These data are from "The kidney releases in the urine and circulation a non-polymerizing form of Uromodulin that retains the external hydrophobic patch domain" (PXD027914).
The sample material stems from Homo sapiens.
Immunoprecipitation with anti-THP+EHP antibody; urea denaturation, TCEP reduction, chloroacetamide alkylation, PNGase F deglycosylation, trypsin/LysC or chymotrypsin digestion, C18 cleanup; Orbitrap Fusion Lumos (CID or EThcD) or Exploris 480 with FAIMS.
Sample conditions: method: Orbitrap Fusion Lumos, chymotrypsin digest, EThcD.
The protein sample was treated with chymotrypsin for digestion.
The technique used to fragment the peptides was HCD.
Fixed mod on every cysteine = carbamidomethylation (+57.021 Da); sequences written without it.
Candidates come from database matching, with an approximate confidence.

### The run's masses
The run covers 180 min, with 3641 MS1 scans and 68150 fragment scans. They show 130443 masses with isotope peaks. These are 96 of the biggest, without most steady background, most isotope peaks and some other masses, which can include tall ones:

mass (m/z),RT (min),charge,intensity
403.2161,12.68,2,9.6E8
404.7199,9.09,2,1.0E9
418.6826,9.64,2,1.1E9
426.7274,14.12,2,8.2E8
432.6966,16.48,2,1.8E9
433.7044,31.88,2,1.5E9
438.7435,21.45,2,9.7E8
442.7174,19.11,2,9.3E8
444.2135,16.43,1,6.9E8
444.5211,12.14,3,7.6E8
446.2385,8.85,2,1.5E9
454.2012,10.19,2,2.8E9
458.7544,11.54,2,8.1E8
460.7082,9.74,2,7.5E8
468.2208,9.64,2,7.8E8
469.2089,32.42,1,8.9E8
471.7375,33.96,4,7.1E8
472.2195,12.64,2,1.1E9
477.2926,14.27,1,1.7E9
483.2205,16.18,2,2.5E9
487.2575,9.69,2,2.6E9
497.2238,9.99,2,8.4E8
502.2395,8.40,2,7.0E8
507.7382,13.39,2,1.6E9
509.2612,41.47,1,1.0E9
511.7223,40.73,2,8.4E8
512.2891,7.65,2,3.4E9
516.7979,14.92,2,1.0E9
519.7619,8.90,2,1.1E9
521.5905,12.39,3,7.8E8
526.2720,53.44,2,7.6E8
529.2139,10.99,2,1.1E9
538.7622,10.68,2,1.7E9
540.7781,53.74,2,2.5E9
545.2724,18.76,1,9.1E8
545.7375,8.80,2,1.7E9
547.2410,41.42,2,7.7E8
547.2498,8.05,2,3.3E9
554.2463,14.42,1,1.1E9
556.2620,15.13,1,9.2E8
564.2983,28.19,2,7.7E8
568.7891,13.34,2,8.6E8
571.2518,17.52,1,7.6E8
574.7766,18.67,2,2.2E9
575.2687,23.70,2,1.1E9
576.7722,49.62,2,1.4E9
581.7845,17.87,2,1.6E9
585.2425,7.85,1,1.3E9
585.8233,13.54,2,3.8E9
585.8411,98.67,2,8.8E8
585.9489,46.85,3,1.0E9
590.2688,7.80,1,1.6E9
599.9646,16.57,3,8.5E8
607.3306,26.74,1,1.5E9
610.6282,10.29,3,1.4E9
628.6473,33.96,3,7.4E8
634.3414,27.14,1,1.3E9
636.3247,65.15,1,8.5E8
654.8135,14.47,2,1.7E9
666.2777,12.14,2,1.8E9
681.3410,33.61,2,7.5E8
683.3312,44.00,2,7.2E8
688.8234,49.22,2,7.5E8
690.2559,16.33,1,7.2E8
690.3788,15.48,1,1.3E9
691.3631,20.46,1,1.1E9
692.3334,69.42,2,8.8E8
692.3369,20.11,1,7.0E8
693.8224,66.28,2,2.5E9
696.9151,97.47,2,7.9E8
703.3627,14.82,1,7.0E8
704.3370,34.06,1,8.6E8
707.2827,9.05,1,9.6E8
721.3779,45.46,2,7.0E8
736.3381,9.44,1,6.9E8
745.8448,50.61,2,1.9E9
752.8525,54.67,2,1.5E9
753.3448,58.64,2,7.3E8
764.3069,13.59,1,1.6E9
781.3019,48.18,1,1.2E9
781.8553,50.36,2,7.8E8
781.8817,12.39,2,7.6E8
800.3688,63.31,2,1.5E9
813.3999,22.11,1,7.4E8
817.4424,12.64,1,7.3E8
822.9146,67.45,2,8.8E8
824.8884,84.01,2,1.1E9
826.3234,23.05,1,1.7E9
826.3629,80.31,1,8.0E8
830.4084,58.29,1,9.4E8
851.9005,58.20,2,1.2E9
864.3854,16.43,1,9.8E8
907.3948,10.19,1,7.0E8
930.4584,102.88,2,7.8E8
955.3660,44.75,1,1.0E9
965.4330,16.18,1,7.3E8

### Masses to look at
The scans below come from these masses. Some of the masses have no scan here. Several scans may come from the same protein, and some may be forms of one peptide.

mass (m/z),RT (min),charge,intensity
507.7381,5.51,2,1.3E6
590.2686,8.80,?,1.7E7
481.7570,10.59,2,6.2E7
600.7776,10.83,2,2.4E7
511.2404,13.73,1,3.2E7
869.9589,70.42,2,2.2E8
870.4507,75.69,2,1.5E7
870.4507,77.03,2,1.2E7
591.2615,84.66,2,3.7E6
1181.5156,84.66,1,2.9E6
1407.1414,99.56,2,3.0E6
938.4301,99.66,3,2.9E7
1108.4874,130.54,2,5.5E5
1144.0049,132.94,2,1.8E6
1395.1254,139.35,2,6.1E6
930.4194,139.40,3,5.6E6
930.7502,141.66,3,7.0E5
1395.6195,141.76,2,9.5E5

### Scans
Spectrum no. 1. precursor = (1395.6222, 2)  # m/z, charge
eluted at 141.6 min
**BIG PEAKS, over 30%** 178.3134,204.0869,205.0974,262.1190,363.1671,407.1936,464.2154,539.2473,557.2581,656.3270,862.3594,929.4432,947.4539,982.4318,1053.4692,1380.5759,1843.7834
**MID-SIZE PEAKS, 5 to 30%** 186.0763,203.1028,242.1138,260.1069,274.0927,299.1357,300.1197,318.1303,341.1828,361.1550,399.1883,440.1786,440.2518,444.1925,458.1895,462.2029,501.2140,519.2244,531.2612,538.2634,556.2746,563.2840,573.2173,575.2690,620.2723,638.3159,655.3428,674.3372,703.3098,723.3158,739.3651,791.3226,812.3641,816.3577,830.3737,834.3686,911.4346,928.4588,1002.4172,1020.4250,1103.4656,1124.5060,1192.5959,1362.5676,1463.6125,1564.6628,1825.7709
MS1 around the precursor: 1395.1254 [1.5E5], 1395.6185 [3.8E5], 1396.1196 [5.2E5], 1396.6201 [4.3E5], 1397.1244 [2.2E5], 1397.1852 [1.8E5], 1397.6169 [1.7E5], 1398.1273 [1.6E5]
Candidate peptides:
  SQ[Deamidated]TVSAVCLPSASDDFAAGTTCVTTGW: high, 95%
Source protein: Chymotrypsinogen A (P00766, Bos taurus), a common contaminant
Peak identities:
203.1028,TT internal
205.0974,y1
260.1069,VC internal
262.1190,y2
300.1197,b3-H2O
318.1303,b3
361.1550,TCV internal
363.1671,y3
399.1883,b4-H2O
458.1895,PSASD internal
462.2029,TTCV internal
464.2154,y4
557.2581,b6-H2O
563.2840,y5
573.2173,PSASDD internal
575.2690,b6
656.3270,b7-H2O
674.3372,b7
723.3158,y6
816.3577,b8-H2O
834.3686,b8
929.4432,b9-H2O
947.4539,b9
982.4318,y9
1053.4692,y10
1124.5060,y11
1825.7709,y18-H2O
1843.7834,y18

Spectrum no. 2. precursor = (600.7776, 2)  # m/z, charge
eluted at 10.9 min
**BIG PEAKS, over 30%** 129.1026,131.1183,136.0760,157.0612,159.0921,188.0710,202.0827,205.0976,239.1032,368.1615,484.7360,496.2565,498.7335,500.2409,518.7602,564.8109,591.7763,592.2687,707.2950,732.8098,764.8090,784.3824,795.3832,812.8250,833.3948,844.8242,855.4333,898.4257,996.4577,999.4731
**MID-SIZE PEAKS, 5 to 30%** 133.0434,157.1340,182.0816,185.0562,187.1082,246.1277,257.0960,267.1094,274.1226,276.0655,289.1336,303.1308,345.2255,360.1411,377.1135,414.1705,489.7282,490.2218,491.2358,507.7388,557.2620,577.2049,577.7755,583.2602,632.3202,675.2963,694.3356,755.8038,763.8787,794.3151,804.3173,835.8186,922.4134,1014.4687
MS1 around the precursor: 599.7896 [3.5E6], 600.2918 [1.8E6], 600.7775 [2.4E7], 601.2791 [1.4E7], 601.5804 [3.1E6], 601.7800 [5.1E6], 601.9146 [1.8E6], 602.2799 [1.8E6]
Candidate peptides:
  SNTNCKKYW: very high, 99%
Source protein: Chymotrypsinogen A (P00766, Bos taurus), a common contaminant
Peak identities:
133.0434,imm. C(cam)
136.0760,imm. Y
159.0921,imm. W
185.0562,b2-NH3
202.0827,b2
205.0976,y1
289.1336,CK internal
303.1308,b3
368.1615,y2
489.7282,b8-H2O^2
490.2218,b8-NH3^2
491.2358,y7-H2O^2
496.2565,y3
498.7335,b8^2
500.2409,y7^2
557.2620,y8^2
577.2049,b5
591.7763,precursor-H2O^2
592.2687,precursor-NH3^2
784.3824,y5
833.3948,b7
898.4257,y6
996.4577,b8
999.4731,y7

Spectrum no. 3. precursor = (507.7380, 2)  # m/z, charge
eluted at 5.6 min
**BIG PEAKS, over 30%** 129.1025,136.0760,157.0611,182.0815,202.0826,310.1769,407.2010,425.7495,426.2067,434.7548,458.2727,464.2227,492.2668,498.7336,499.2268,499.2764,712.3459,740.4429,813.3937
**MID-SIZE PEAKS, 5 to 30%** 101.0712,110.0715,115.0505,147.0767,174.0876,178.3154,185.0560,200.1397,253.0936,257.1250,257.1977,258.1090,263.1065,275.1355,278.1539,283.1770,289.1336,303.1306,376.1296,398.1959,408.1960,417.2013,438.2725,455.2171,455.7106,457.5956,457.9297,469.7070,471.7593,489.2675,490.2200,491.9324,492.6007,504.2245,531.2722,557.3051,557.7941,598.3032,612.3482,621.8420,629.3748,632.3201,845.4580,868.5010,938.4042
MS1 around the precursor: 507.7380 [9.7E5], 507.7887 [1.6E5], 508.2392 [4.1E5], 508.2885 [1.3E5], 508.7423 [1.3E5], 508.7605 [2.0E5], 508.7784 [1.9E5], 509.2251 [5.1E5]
Against scan 2, the neutral mass is about 186.08 Da lighter. Shared peaks include that scan's b2 and b3. Moved by the same mass: scan 2's y2 to 182.0815 (y1 here), y3 to 310.1769 (y2 here), y5 to 598.3032 (y4 here), y6 to 712.3459 (y5 here), y7 to 813.3937 (y6 here).
Candidate peptides:
  SNTNCKKY: very high, 99%
Source protein: Chymotrypsinogen A (P00766, Bos taurus), a common contaminant
Peak identities:
136.0760,imm. Y
174.0876,a2
182.0815,y1
185.0560,b2-NH3
202.0826,b2
275.1355,a3
303.1306,b3
310.1769,y2
376.1296,TNC internal
398.1959,y6-H2O^2
407.2010,y6^2
408.1960,b7-H2O^2
417.2013,b7^2
438.2725,y3
455.2171,y7-H2O^2
455.7106,y7-NH3^2
464.2227,y7^2
498.7336,precursor-H2O^2
499.2268,precursor-NH3^2
504.2245,TNCK internal
531.2722,NCKK internal
598.3032,y4
712.3459,y5
813.3937,y6

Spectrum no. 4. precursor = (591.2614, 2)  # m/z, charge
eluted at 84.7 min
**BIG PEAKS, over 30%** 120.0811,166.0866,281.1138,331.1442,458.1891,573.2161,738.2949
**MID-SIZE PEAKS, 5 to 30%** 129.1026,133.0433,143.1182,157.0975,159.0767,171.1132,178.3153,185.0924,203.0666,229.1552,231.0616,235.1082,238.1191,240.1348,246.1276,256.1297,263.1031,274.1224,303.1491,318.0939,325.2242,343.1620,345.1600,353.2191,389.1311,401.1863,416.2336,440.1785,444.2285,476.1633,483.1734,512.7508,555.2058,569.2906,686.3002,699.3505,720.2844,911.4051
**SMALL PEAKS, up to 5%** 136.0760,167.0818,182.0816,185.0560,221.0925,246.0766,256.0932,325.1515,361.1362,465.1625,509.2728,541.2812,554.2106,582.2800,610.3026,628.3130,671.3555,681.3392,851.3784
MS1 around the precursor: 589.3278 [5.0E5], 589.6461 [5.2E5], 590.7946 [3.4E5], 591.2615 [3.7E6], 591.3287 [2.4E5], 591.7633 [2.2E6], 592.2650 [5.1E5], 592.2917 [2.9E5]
Candidate peptides:
  AVCLPSASDDF: very high, 99%
Source protein: Chymotrypsinogen A (P00766, Bos taurus), a common contaminant
Peak identities:
120.0811,imm. F
133.0433,imm. C(cam)
143.1182,a2
157.0975,PS-CO internal
159.0767,SA internal
166.0866,y1
167.0818,PS-H2O internal
171.1132,b2
185.0560,SD-H2O internal
185.0924,PS internal
203.0666,SD internal
231.0616,DD internal
238.1191,PSA-H2O internal
246.1276,CL-CO internal
256.1297,PSA internal
263.1031,y2-H2O
274.1224,CL internal
281.1138,y2
303.1491,a3
318.0939,SDD internal
331.1442,b3
343.1620,PSAS internal
361.1362,SASD internal
389.1311,ASDD internal
416.2336,a4
444.2285,b4
458.1891,PSASD internal
465.1625,y4-H2O
483.1734,y4
541.2812,b5
554.2106,y5
573.2161,PSASDD internal
610.3026,b6-H2O
628.3130,b6
671.3555,a7
681.3392,b7-H2O
699.3505,b7
720.2844,y7-H2O
738.2949,y7
851.3784,y8

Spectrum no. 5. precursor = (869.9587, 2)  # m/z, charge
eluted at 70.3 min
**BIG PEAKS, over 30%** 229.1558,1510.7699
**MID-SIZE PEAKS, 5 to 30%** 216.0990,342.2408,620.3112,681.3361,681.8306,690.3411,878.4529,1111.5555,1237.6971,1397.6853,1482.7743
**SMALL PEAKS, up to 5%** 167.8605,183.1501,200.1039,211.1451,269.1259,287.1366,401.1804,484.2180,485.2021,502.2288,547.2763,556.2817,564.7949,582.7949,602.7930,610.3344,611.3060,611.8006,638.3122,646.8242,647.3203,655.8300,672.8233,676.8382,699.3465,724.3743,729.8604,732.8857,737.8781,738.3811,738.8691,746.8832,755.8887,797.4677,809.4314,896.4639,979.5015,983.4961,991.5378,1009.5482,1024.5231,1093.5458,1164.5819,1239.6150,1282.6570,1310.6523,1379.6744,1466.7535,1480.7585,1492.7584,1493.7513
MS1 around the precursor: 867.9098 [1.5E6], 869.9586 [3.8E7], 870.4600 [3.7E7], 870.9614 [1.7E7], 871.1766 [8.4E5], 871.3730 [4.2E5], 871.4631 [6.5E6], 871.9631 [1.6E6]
Candidate peptides:
  TNANTPDRLQQASLPL: very high, 99%
Source protein: Chymotrypsinogen A (P00766, Bos taurus), a common contaminant
Peak identities:
200.1039,QA internal
211.1451,y2-H2O
216.0990,b2
229.1558,y2
269.1259,b3-H2O
287.1366,b3
342.2408,y3
401.1804,b4
484.2180,b5-H2O
485.2021,b5-NH3
502.2288,b5
547.2763,b10-H2O^2
556.2817,b10^2
610.3344,PDRLQ internal
611.3060,b11-H2O^2
611.8006,b11-NH3^2
620.3112,b11^2
646.8242,b12-H2O^2
647.3203,b12-NH3^2
655.8300,b12^2
690.3411,b13-H2O^2
699.3465,b13^2
746.8832,b14-H2O^2
755.8887,b14^2
983.4961,b9
1093.5458,b10-H2O
1111.5555,b10
1237.6971,y11
1239.6150,b11
1282.6570,a12
1310.6523,b12
1379.6744,b13-H2O
1397.6853,b13
1482.7743,a14
1492.7584,b14-H2O
1493.7513,b14-NH3
1510.7699,b14

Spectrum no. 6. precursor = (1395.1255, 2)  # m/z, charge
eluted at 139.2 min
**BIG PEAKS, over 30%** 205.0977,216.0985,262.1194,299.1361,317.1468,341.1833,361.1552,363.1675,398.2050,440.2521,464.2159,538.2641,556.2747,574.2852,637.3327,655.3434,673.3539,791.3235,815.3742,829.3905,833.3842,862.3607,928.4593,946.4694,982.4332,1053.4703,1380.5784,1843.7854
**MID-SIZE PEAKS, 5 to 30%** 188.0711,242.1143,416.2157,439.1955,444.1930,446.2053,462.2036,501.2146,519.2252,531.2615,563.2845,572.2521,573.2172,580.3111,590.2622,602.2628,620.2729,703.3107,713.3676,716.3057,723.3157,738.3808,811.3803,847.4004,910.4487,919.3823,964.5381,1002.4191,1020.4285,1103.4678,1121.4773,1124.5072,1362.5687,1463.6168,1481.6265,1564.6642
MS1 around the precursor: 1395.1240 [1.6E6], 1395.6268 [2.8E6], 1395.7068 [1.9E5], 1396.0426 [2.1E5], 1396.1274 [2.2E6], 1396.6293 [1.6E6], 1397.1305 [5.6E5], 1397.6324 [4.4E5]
Against scan 1, the neutral mass is about 0.99 Da lighter. Shared peaks include scan 1's y3, y4, y5, y6, y9, y10, y11 and y18. Moved by the same mass: scan 1's b6 to 574.2852, b7 to 673.3539, b8 to 833.3842, b9 to 946.4694.
Candidate peptides:
  SQTVSAVCLPSASDDFAAGTTCVTTGW: very high, 99%
Source protein: Chymotrypsinogen A (P00766, Bos taurus), a common contaminant
Peak identities:
205.0977,y1
216.0985,b2
262.1194,y2
299.1361,b3-H2O
317.1468,b3
361.1552,TCV internal
363.1675,y3
398.2050,b4-H2O
416.2157,b4
446.2053,y4-H2O
462.2036,TTCV internal
464.2159,y4
556.2747,b6-H2O
563.2845,y5
573.2172,PSASDD internal
574.2852,b6
655.3434,b7-H2O
673.3539,b7
723.3157,y6
815.3742,b8-H2O
833.3842,b8
928.4593,b9-H2O
946.4694,b9
982.4332,y9
1053.4703,y10
1124.5072,y11
1843.7854,y18

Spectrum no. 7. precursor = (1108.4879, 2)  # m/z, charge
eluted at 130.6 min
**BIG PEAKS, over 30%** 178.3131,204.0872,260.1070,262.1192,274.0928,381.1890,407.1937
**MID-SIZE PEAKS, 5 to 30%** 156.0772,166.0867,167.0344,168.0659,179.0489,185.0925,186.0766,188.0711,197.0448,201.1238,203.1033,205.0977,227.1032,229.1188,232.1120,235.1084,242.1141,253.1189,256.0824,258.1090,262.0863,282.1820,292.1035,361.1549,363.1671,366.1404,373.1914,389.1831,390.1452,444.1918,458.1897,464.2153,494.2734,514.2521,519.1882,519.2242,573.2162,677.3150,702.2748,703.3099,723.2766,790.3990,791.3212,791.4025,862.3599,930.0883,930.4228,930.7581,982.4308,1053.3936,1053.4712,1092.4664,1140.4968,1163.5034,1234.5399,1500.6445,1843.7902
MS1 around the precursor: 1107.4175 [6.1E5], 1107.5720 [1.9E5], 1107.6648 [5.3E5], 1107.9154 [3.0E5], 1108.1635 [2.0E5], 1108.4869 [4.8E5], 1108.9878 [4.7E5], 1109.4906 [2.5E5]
Relative to scan 6, this peptide measures about 573.28 Da lighter. Recurring here: scan 6's y1, y2, y3, y4, y9, y10 and y18. Shifted by that mass: that scan's b8 to 260.1070 (b2 here), b9 to 373.1914 (b3 here).
Candidate peptides:
  VCLPSASDDFAAGTTCVTTGW: high, 90%
Source protein: Chymotrypsinogen A (P00766, Bos taurus), a common contaminant
Peak identities:
205.0977,y1
232.1120,a2
260.1070,b2
262.1192,y2
361.1549,TCV internal
363.1671,y3
373.1914,b3
458.1897,PSASD internal
464.2153,y4
573.2162,PSASDD internal
982.4308,y9
1053.4712,y10
1092.4664,b10
1163.5034,b11
1234.5399,b12
1843.7902,y18

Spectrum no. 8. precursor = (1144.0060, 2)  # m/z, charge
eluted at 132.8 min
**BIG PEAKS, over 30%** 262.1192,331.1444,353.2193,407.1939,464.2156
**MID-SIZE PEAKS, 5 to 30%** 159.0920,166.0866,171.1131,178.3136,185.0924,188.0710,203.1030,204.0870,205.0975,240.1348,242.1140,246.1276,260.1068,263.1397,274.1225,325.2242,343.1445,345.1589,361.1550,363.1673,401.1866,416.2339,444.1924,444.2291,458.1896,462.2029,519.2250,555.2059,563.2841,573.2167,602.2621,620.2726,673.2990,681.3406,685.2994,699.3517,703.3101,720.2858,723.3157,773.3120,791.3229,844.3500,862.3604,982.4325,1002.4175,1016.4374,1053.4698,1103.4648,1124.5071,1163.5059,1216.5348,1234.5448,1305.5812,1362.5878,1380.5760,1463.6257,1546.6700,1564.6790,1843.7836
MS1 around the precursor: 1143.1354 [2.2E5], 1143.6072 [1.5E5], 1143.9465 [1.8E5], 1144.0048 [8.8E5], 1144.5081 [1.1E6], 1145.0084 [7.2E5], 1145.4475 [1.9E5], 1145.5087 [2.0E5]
Against scan 7, the neutral mass is about 71.04 Da heavier. Shared peaks include scan 7's y1, y2, y3, y4, y9, y10 and y18. Shifted by that mass: scan 7's b2 to 331.1444 (b3 here), b3 to 444.2291 (b4 here), b10 to 1163.5059 (b11 here), b11 to 1234.5448 (b12 here), b12 to 1305.5812 (b13 here).
Candidate peptides:
  AVCLPSASDDFAAGTTCVTTGW: very high, 99%
Source protein: Chymotrypsinogen A (P00766, Bos taurus), a common contaminant
Peak identities:
159.0920,imm. W
171.1131,b2
185.0924,PS internal
203.1030,TT internal
205.0975,y1
246.1276,CL-CO internal
260.1068,VC internal
262.1192,y2
274.1225,CL internal
331.1444,b3
343.1445,TCV-H2O internal
345.1589,y3-H2O
361.1550,TCV internal
363.1673,y3
416.2339,a4
444.2291,b4
458.1896,PSASD internal
462.2029,TTCV internal
464.2156,y4
563.2841,y5
573.2167,PSASDD internal
681.3406,b7-H2O
699.3517,b7
723.3157,y6
982.4325,y9
1016.4374,b10
1053.4698,y10
1124.5071,y11
1163.5059,b11
1216.5348,b12-H2O
1234.5448,b12
1305.5812,b13
1843.7836,y18

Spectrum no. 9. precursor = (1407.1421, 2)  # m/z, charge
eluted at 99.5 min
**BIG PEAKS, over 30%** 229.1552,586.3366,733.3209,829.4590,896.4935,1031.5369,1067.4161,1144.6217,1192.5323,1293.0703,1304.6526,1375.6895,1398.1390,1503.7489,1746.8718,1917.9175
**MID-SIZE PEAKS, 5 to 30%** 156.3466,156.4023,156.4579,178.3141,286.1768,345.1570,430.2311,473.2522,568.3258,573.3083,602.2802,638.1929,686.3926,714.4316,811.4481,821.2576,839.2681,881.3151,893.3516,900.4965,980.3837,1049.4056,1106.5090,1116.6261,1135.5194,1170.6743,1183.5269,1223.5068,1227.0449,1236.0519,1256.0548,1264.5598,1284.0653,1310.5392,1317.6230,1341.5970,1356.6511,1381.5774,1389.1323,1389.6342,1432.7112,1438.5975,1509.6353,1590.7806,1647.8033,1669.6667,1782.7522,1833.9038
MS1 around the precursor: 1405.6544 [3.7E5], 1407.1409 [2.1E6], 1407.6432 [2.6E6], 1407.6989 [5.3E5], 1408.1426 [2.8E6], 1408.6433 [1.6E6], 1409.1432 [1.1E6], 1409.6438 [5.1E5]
Candidate peptides:
  WGTKIKDAMICAGASGVSSCMGDSGGPL: very high, 98%
Source protein: Chymotrypsinogen A (P00766, Bos taurus), a common contaminant
Peak identities:
229.1552,y2
286.1768,y3
345.1570,b3
430.2311,y5
473.2522,b4
568.3258,b5-H2O
586.3366,b5
602.2802,y7
714.4316,b6
733.3209,y8
811.4481,b7-H2O
829.4590,b7
893.3516,y9
900.4965,b8
980.3837,y10
1031.5369,b9
1049.4056,y11-H2O
1067.4161,y11
1106.5090,b21^2
1116.6261,a10
1144.6217,b10
1183.5269,b23-H2O^2
1192.5323,b23^2
1223.5068,y13
1227.0449,b24-H2O^2
1236.0519,b24^2
1256.0548,b25-NH3^2
1264.5598,b25^2
1284.0653,b26-H2O^2
1293.0703,b26^2
1304.6526,b11
1310.5392,y14
1341.5970,b27^2
1375.6895,b12
1381.5774,y15
1398.1390,precursor-H2O^2
1432.7112,b13
1438.5975,y16
1503.7489,b14
1509.6353,y17
1590.7806,b15
1647.8033,b16
1669.6667,y18
1746.8718,b17
1782.7522,y19
1833.9038,b18

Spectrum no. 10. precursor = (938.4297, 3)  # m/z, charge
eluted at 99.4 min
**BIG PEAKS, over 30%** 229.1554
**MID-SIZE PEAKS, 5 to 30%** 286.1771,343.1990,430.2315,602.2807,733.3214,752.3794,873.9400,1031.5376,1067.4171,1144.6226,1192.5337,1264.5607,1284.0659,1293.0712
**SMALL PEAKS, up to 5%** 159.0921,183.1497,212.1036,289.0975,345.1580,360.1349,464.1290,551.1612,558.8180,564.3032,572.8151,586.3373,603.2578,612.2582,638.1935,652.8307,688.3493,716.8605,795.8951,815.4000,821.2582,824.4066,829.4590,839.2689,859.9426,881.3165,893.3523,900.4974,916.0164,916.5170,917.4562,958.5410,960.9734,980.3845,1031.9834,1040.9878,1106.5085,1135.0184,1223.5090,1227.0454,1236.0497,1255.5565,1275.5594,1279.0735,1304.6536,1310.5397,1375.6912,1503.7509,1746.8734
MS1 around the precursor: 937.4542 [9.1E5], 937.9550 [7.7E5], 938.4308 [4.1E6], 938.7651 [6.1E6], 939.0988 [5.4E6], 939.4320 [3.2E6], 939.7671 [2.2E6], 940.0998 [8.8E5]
The same neutral mass as scan 9, at another charge and at about the same time. Recurring here: scan 9's y5, y7, y8, y9, y10, y11, y13 and y14.
Candidate peptides:
  WGTKIKDAMICAGASGVSSCMGDSGGPL: very high, 99%
Source protein: Chymotrypsinogen A (P00766, Bos taurus), a common contaminant
Peak identities:
159.0921,imm. W
212.1036,GGP internal
229.1554,y2
286.1771,y3
289.0975,CAG internal
343.1990,y4
345.1580,b3
360.1349,CAGA internal
430.2315,y5
464.1290,CMGD internal
564.3032,b10-NH3^2
572.8151,b10^2
586.3373,b5
602.2807,y7
652.8307,b11^2
688.3493,b12^2
716.8605,b13^2
733.3214,y8
752.3794,b14^2
795.8951,b15^2
815.4000,b16-H2O^2
824.4066,b16^2
829.4590,b7
873.9400,b17^2
893.3523,y9
900.4974,b8
917.4562,b18^2
960.9734,b19^2
980.3845,y10
1031.5376,b9
1031.9834,b20-H2O^2
1040.9878,b20^2
1067.4171,y11
1106.5085,b21^2
1135.0184,b22^2
1144.6226,b10
1192.5337,b23^2
1223.5090,y13
1227.0454,b24-H2O^2
1236.0497,b24^2
1255.5565,b25-H2O^2
1264.5607,b25^2
1284.0659,b26-H2O^2
1293.0712,b26^2
1304.6536,b11
1310.5397,y14
1375.6912,b12
1503.7509,b14
1746.8734,b17

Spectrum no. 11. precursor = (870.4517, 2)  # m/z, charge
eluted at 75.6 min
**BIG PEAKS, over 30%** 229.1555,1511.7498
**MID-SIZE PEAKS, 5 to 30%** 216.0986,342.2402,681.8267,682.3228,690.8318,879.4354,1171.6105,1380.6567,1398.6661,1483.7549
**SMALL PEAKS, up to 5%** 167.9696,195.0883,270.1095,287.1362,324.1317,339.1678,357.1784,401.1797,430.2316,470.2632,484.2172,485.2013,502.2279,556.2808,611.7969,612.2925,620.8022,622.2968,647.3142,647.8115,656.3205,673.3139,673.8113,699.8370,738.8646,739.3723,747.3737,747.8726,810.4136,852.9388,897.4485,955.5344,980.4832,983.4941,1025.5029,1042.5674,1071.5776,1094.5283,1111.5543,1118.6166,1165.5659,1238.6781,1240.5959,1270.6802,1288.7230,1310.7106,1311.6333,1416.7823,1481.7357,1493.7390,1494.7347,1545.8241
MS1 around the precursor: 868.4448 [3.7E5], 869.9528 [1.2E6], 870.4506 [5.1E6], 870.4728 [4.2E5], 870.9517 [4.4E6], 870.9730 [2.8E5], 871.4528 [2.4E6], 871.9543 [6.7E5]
Against scan 5, this peptide measures about 0.99 Da heavier. Recurring here: that scan's b3, b4, b5, b9, b10, b10^2, y2 and y3. Shifted by that mass, divided by the ion's charge: scan 5's b11 to 1240.5959, b11^2 to 620.8022, b12 to 1311.6333, b12^2 to 656.3205, b13 to 1398.6661.
Candidate peptides:
  TNANTPDRLQQ[Deamidated]ASLPL: very high, 99%
Source protein: Chymotrypsinogen A (P00766, Bos taurus), a common contaminant
Peak identities:
216.0986,b2
229.1555,y2
270.1095,b3-NH3
287.1362,b3
342.2402,y3
401.1797,b4
484.2172,b5-H2O
485.2013,b5-NH3
502.2279,b5
556.2808,b10^2
611.7969,b11-H2O^2
612.2925,b11-NH3^2
620.8022,b11^2
647.3142,b12-H2O^2
647.8115,b12-NH3^2
656.3205,b12^2
690.8318,b13-H2O^2
699.8370,b13^2
739.3723,PDRLQQ[Deamidated] internal
747.3737,b14-H2O^2
747.8726,b14-NH3^2
983.4941,b9
1094.5283,b10-NH3
1111.5543,b10
1238.6781,y11
1240.5959,b11
1311.6333,b12
1380.6567,b13-H2O
1398.6661,b13
1483.7549,a14
1493.7390,b14-H2O
1494.7347,b14-NH3
1511.7498,b14

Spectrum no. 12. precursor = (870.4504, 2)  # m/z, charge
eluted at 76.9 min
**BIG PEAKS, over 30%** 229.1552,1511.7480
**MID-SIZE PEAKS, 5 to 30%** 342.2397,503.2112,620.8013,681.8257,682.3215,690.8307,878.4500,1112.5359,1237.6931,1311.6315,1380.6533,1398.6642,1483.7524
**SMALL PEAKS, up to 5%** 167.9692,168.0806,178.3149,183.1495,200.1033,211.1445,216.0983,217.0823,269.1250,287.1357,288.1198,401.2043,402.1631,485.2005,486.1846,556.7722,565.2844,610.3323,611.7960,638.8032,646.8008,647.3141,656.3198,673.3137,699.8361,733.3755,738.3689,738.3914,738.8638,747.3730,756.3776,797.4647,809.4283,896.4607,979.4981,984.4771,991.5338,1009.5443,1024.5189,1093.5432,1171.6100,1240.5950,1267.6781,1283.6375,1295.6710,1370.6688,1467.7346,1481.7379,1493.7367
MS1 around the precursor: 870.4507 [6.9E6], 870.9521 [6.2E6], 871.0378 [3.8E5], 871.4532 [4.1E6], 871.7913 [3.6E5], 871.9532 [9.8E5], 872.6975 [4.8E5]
The same precursor as scan 11. A modification may sit on another residue here, which would move the fragments between the two sites. Shared peaks include scan 11's b11^2, b12, b12^2, b13, b13^2, b14, y2 and y3.
Candidate peptides:
  TNAN[Deamidated]TPDRLQQASLPL: moderate, 75%
  TN[Deamidated]ANTPDRLQQASLPL: very low, 25%
Localization is not certain.
Source protein: Chymotrypsinogen A (P00766, Bos taurus), a common contaminant
Peak identities (top candidate):
200.1033,QA internal
211.1445,y2-H2O
216.0983,b2
217.0823,N[Deamidated]T internal
229.1552,y2
269.1250,b3-H2O
287.1357,b3
288.1198,AN[Deamidated]T internal
342.2397,y3
402.1631,b4
485.2005,b5-H2O
486.1846,b5-NH3
503.2112,b5
556.7722,b10^2
610.3323,PDRLQ internal
611.7960,b11-H2O^2
620.8013,b11^2
647.3141,b12-H2O^2
656.3198,b12^2
690.8307,b13-H2O^2
699.8361,b13^2
738.3914,PDRLQQ internal
747.3730,b14-H2O^2
756.3776,b14^2
984.4771,b9
1112.5359,b10
1237.6931,y11
1240.5950,b11
1283.6375,a12
1311.6315,b12
1370.6688,a13
1380.6533,b13-H2O
1398.6642,b13
1483.7524,a14
1493.7367,b14-H2O
1511.7480,b14

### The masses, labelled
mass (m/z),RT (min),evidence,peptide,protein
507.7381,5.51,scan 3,SNTNCKKY,"Chymotrypsinogen A (P00766) of Bos taurus, a contaminant"
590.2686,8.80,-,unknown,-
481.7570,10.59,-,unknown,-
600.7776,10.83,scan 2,SNTNCKKYW,"Chymotrypsinogen A (P00766) of Bos taurus, a contaminant"
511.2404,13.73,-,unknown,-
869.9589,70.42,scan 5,TNANTPDRLQQASLPL,"Chymotrypsinogen A (P00766) of Bos taurus, a contaminant"
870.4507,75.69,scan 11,TNANTPDRLQQ[Deamidated]ASLPL,"Chymotrypsinogen A (P00766) of Bos taurus, a contaminant"
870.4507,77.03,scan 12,TNAN[Deamidated]TPDRLQQASLPL (site uncertain),"Chymotrypsinogen A (P00766) of Bos taurus, a contaminant"
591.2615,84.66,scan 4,AVCLPSASDDF,"Chymotrypsinogen A (P00766) of Bos taurus, a contaminant"
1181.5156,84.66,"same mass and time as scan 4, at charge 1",AVCLPSASDDF,"Chymotrypsinogen A (P00766) of Bos taurus, a contaminant"
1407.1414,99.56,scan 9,WGTKIKDAMICAGASGVSSCMGDSGGPL,"Chymotrypsinogen A (P00766) of Bos taurus, a contaminant"
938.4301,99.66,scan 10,WGTKIKDAMICAGASGVSSCMGDSGGPL,"Chymotrypsinogen A (P00766) of Bos taurus, a contaminant"
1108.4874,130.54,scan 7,VCLPSASDDFAAGTTCVTTGW,"Chymotrypsinogen A (P00766) of Bos taurus, a contaminant"
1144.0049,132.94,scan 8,AVCLPSASDDFAAGTTCVTTGW,"Chymotrypsinogen A (P00766) of Bos taurus, a contaminant"
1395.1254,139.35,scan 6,SQTVSAVCLPSASDDFAAGTTCVTTGW,"Chymotrypsinogen A (P00766) of Bos taurus, a contaminant"
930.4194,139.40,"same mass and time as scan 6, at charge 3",SQTVSAVCLPSASDDFAAGTTCVTTGW,"Chymotrypsinogen A (P00766) of Bos taurus, a contaminant"
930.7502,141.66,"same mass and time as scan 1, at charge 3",SQ[Deamidated]TVSAVCLPSASDDFAAGTTCVTTGW,"Chymotrypsinogen A (P00766) of Bos taurus, a contaminant"
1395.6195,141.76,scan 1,SQ[Deamidated]TVSAVCLPSASDDFAAGTTCVTTGW,"Chymotrypsinogen A (P00766) of Bos taurus, a contaminant"

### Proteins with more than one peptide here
- Scans 1, 2, 3, 4, 5, 6, 7, 8, 9, 10, 11 and 12: 8 peptides of Chymotrypsinogen A (P00766, Bos taurus), a common contaminant. These scans cover residues 115-141, 147-162 and 164-199 of its 245 residues.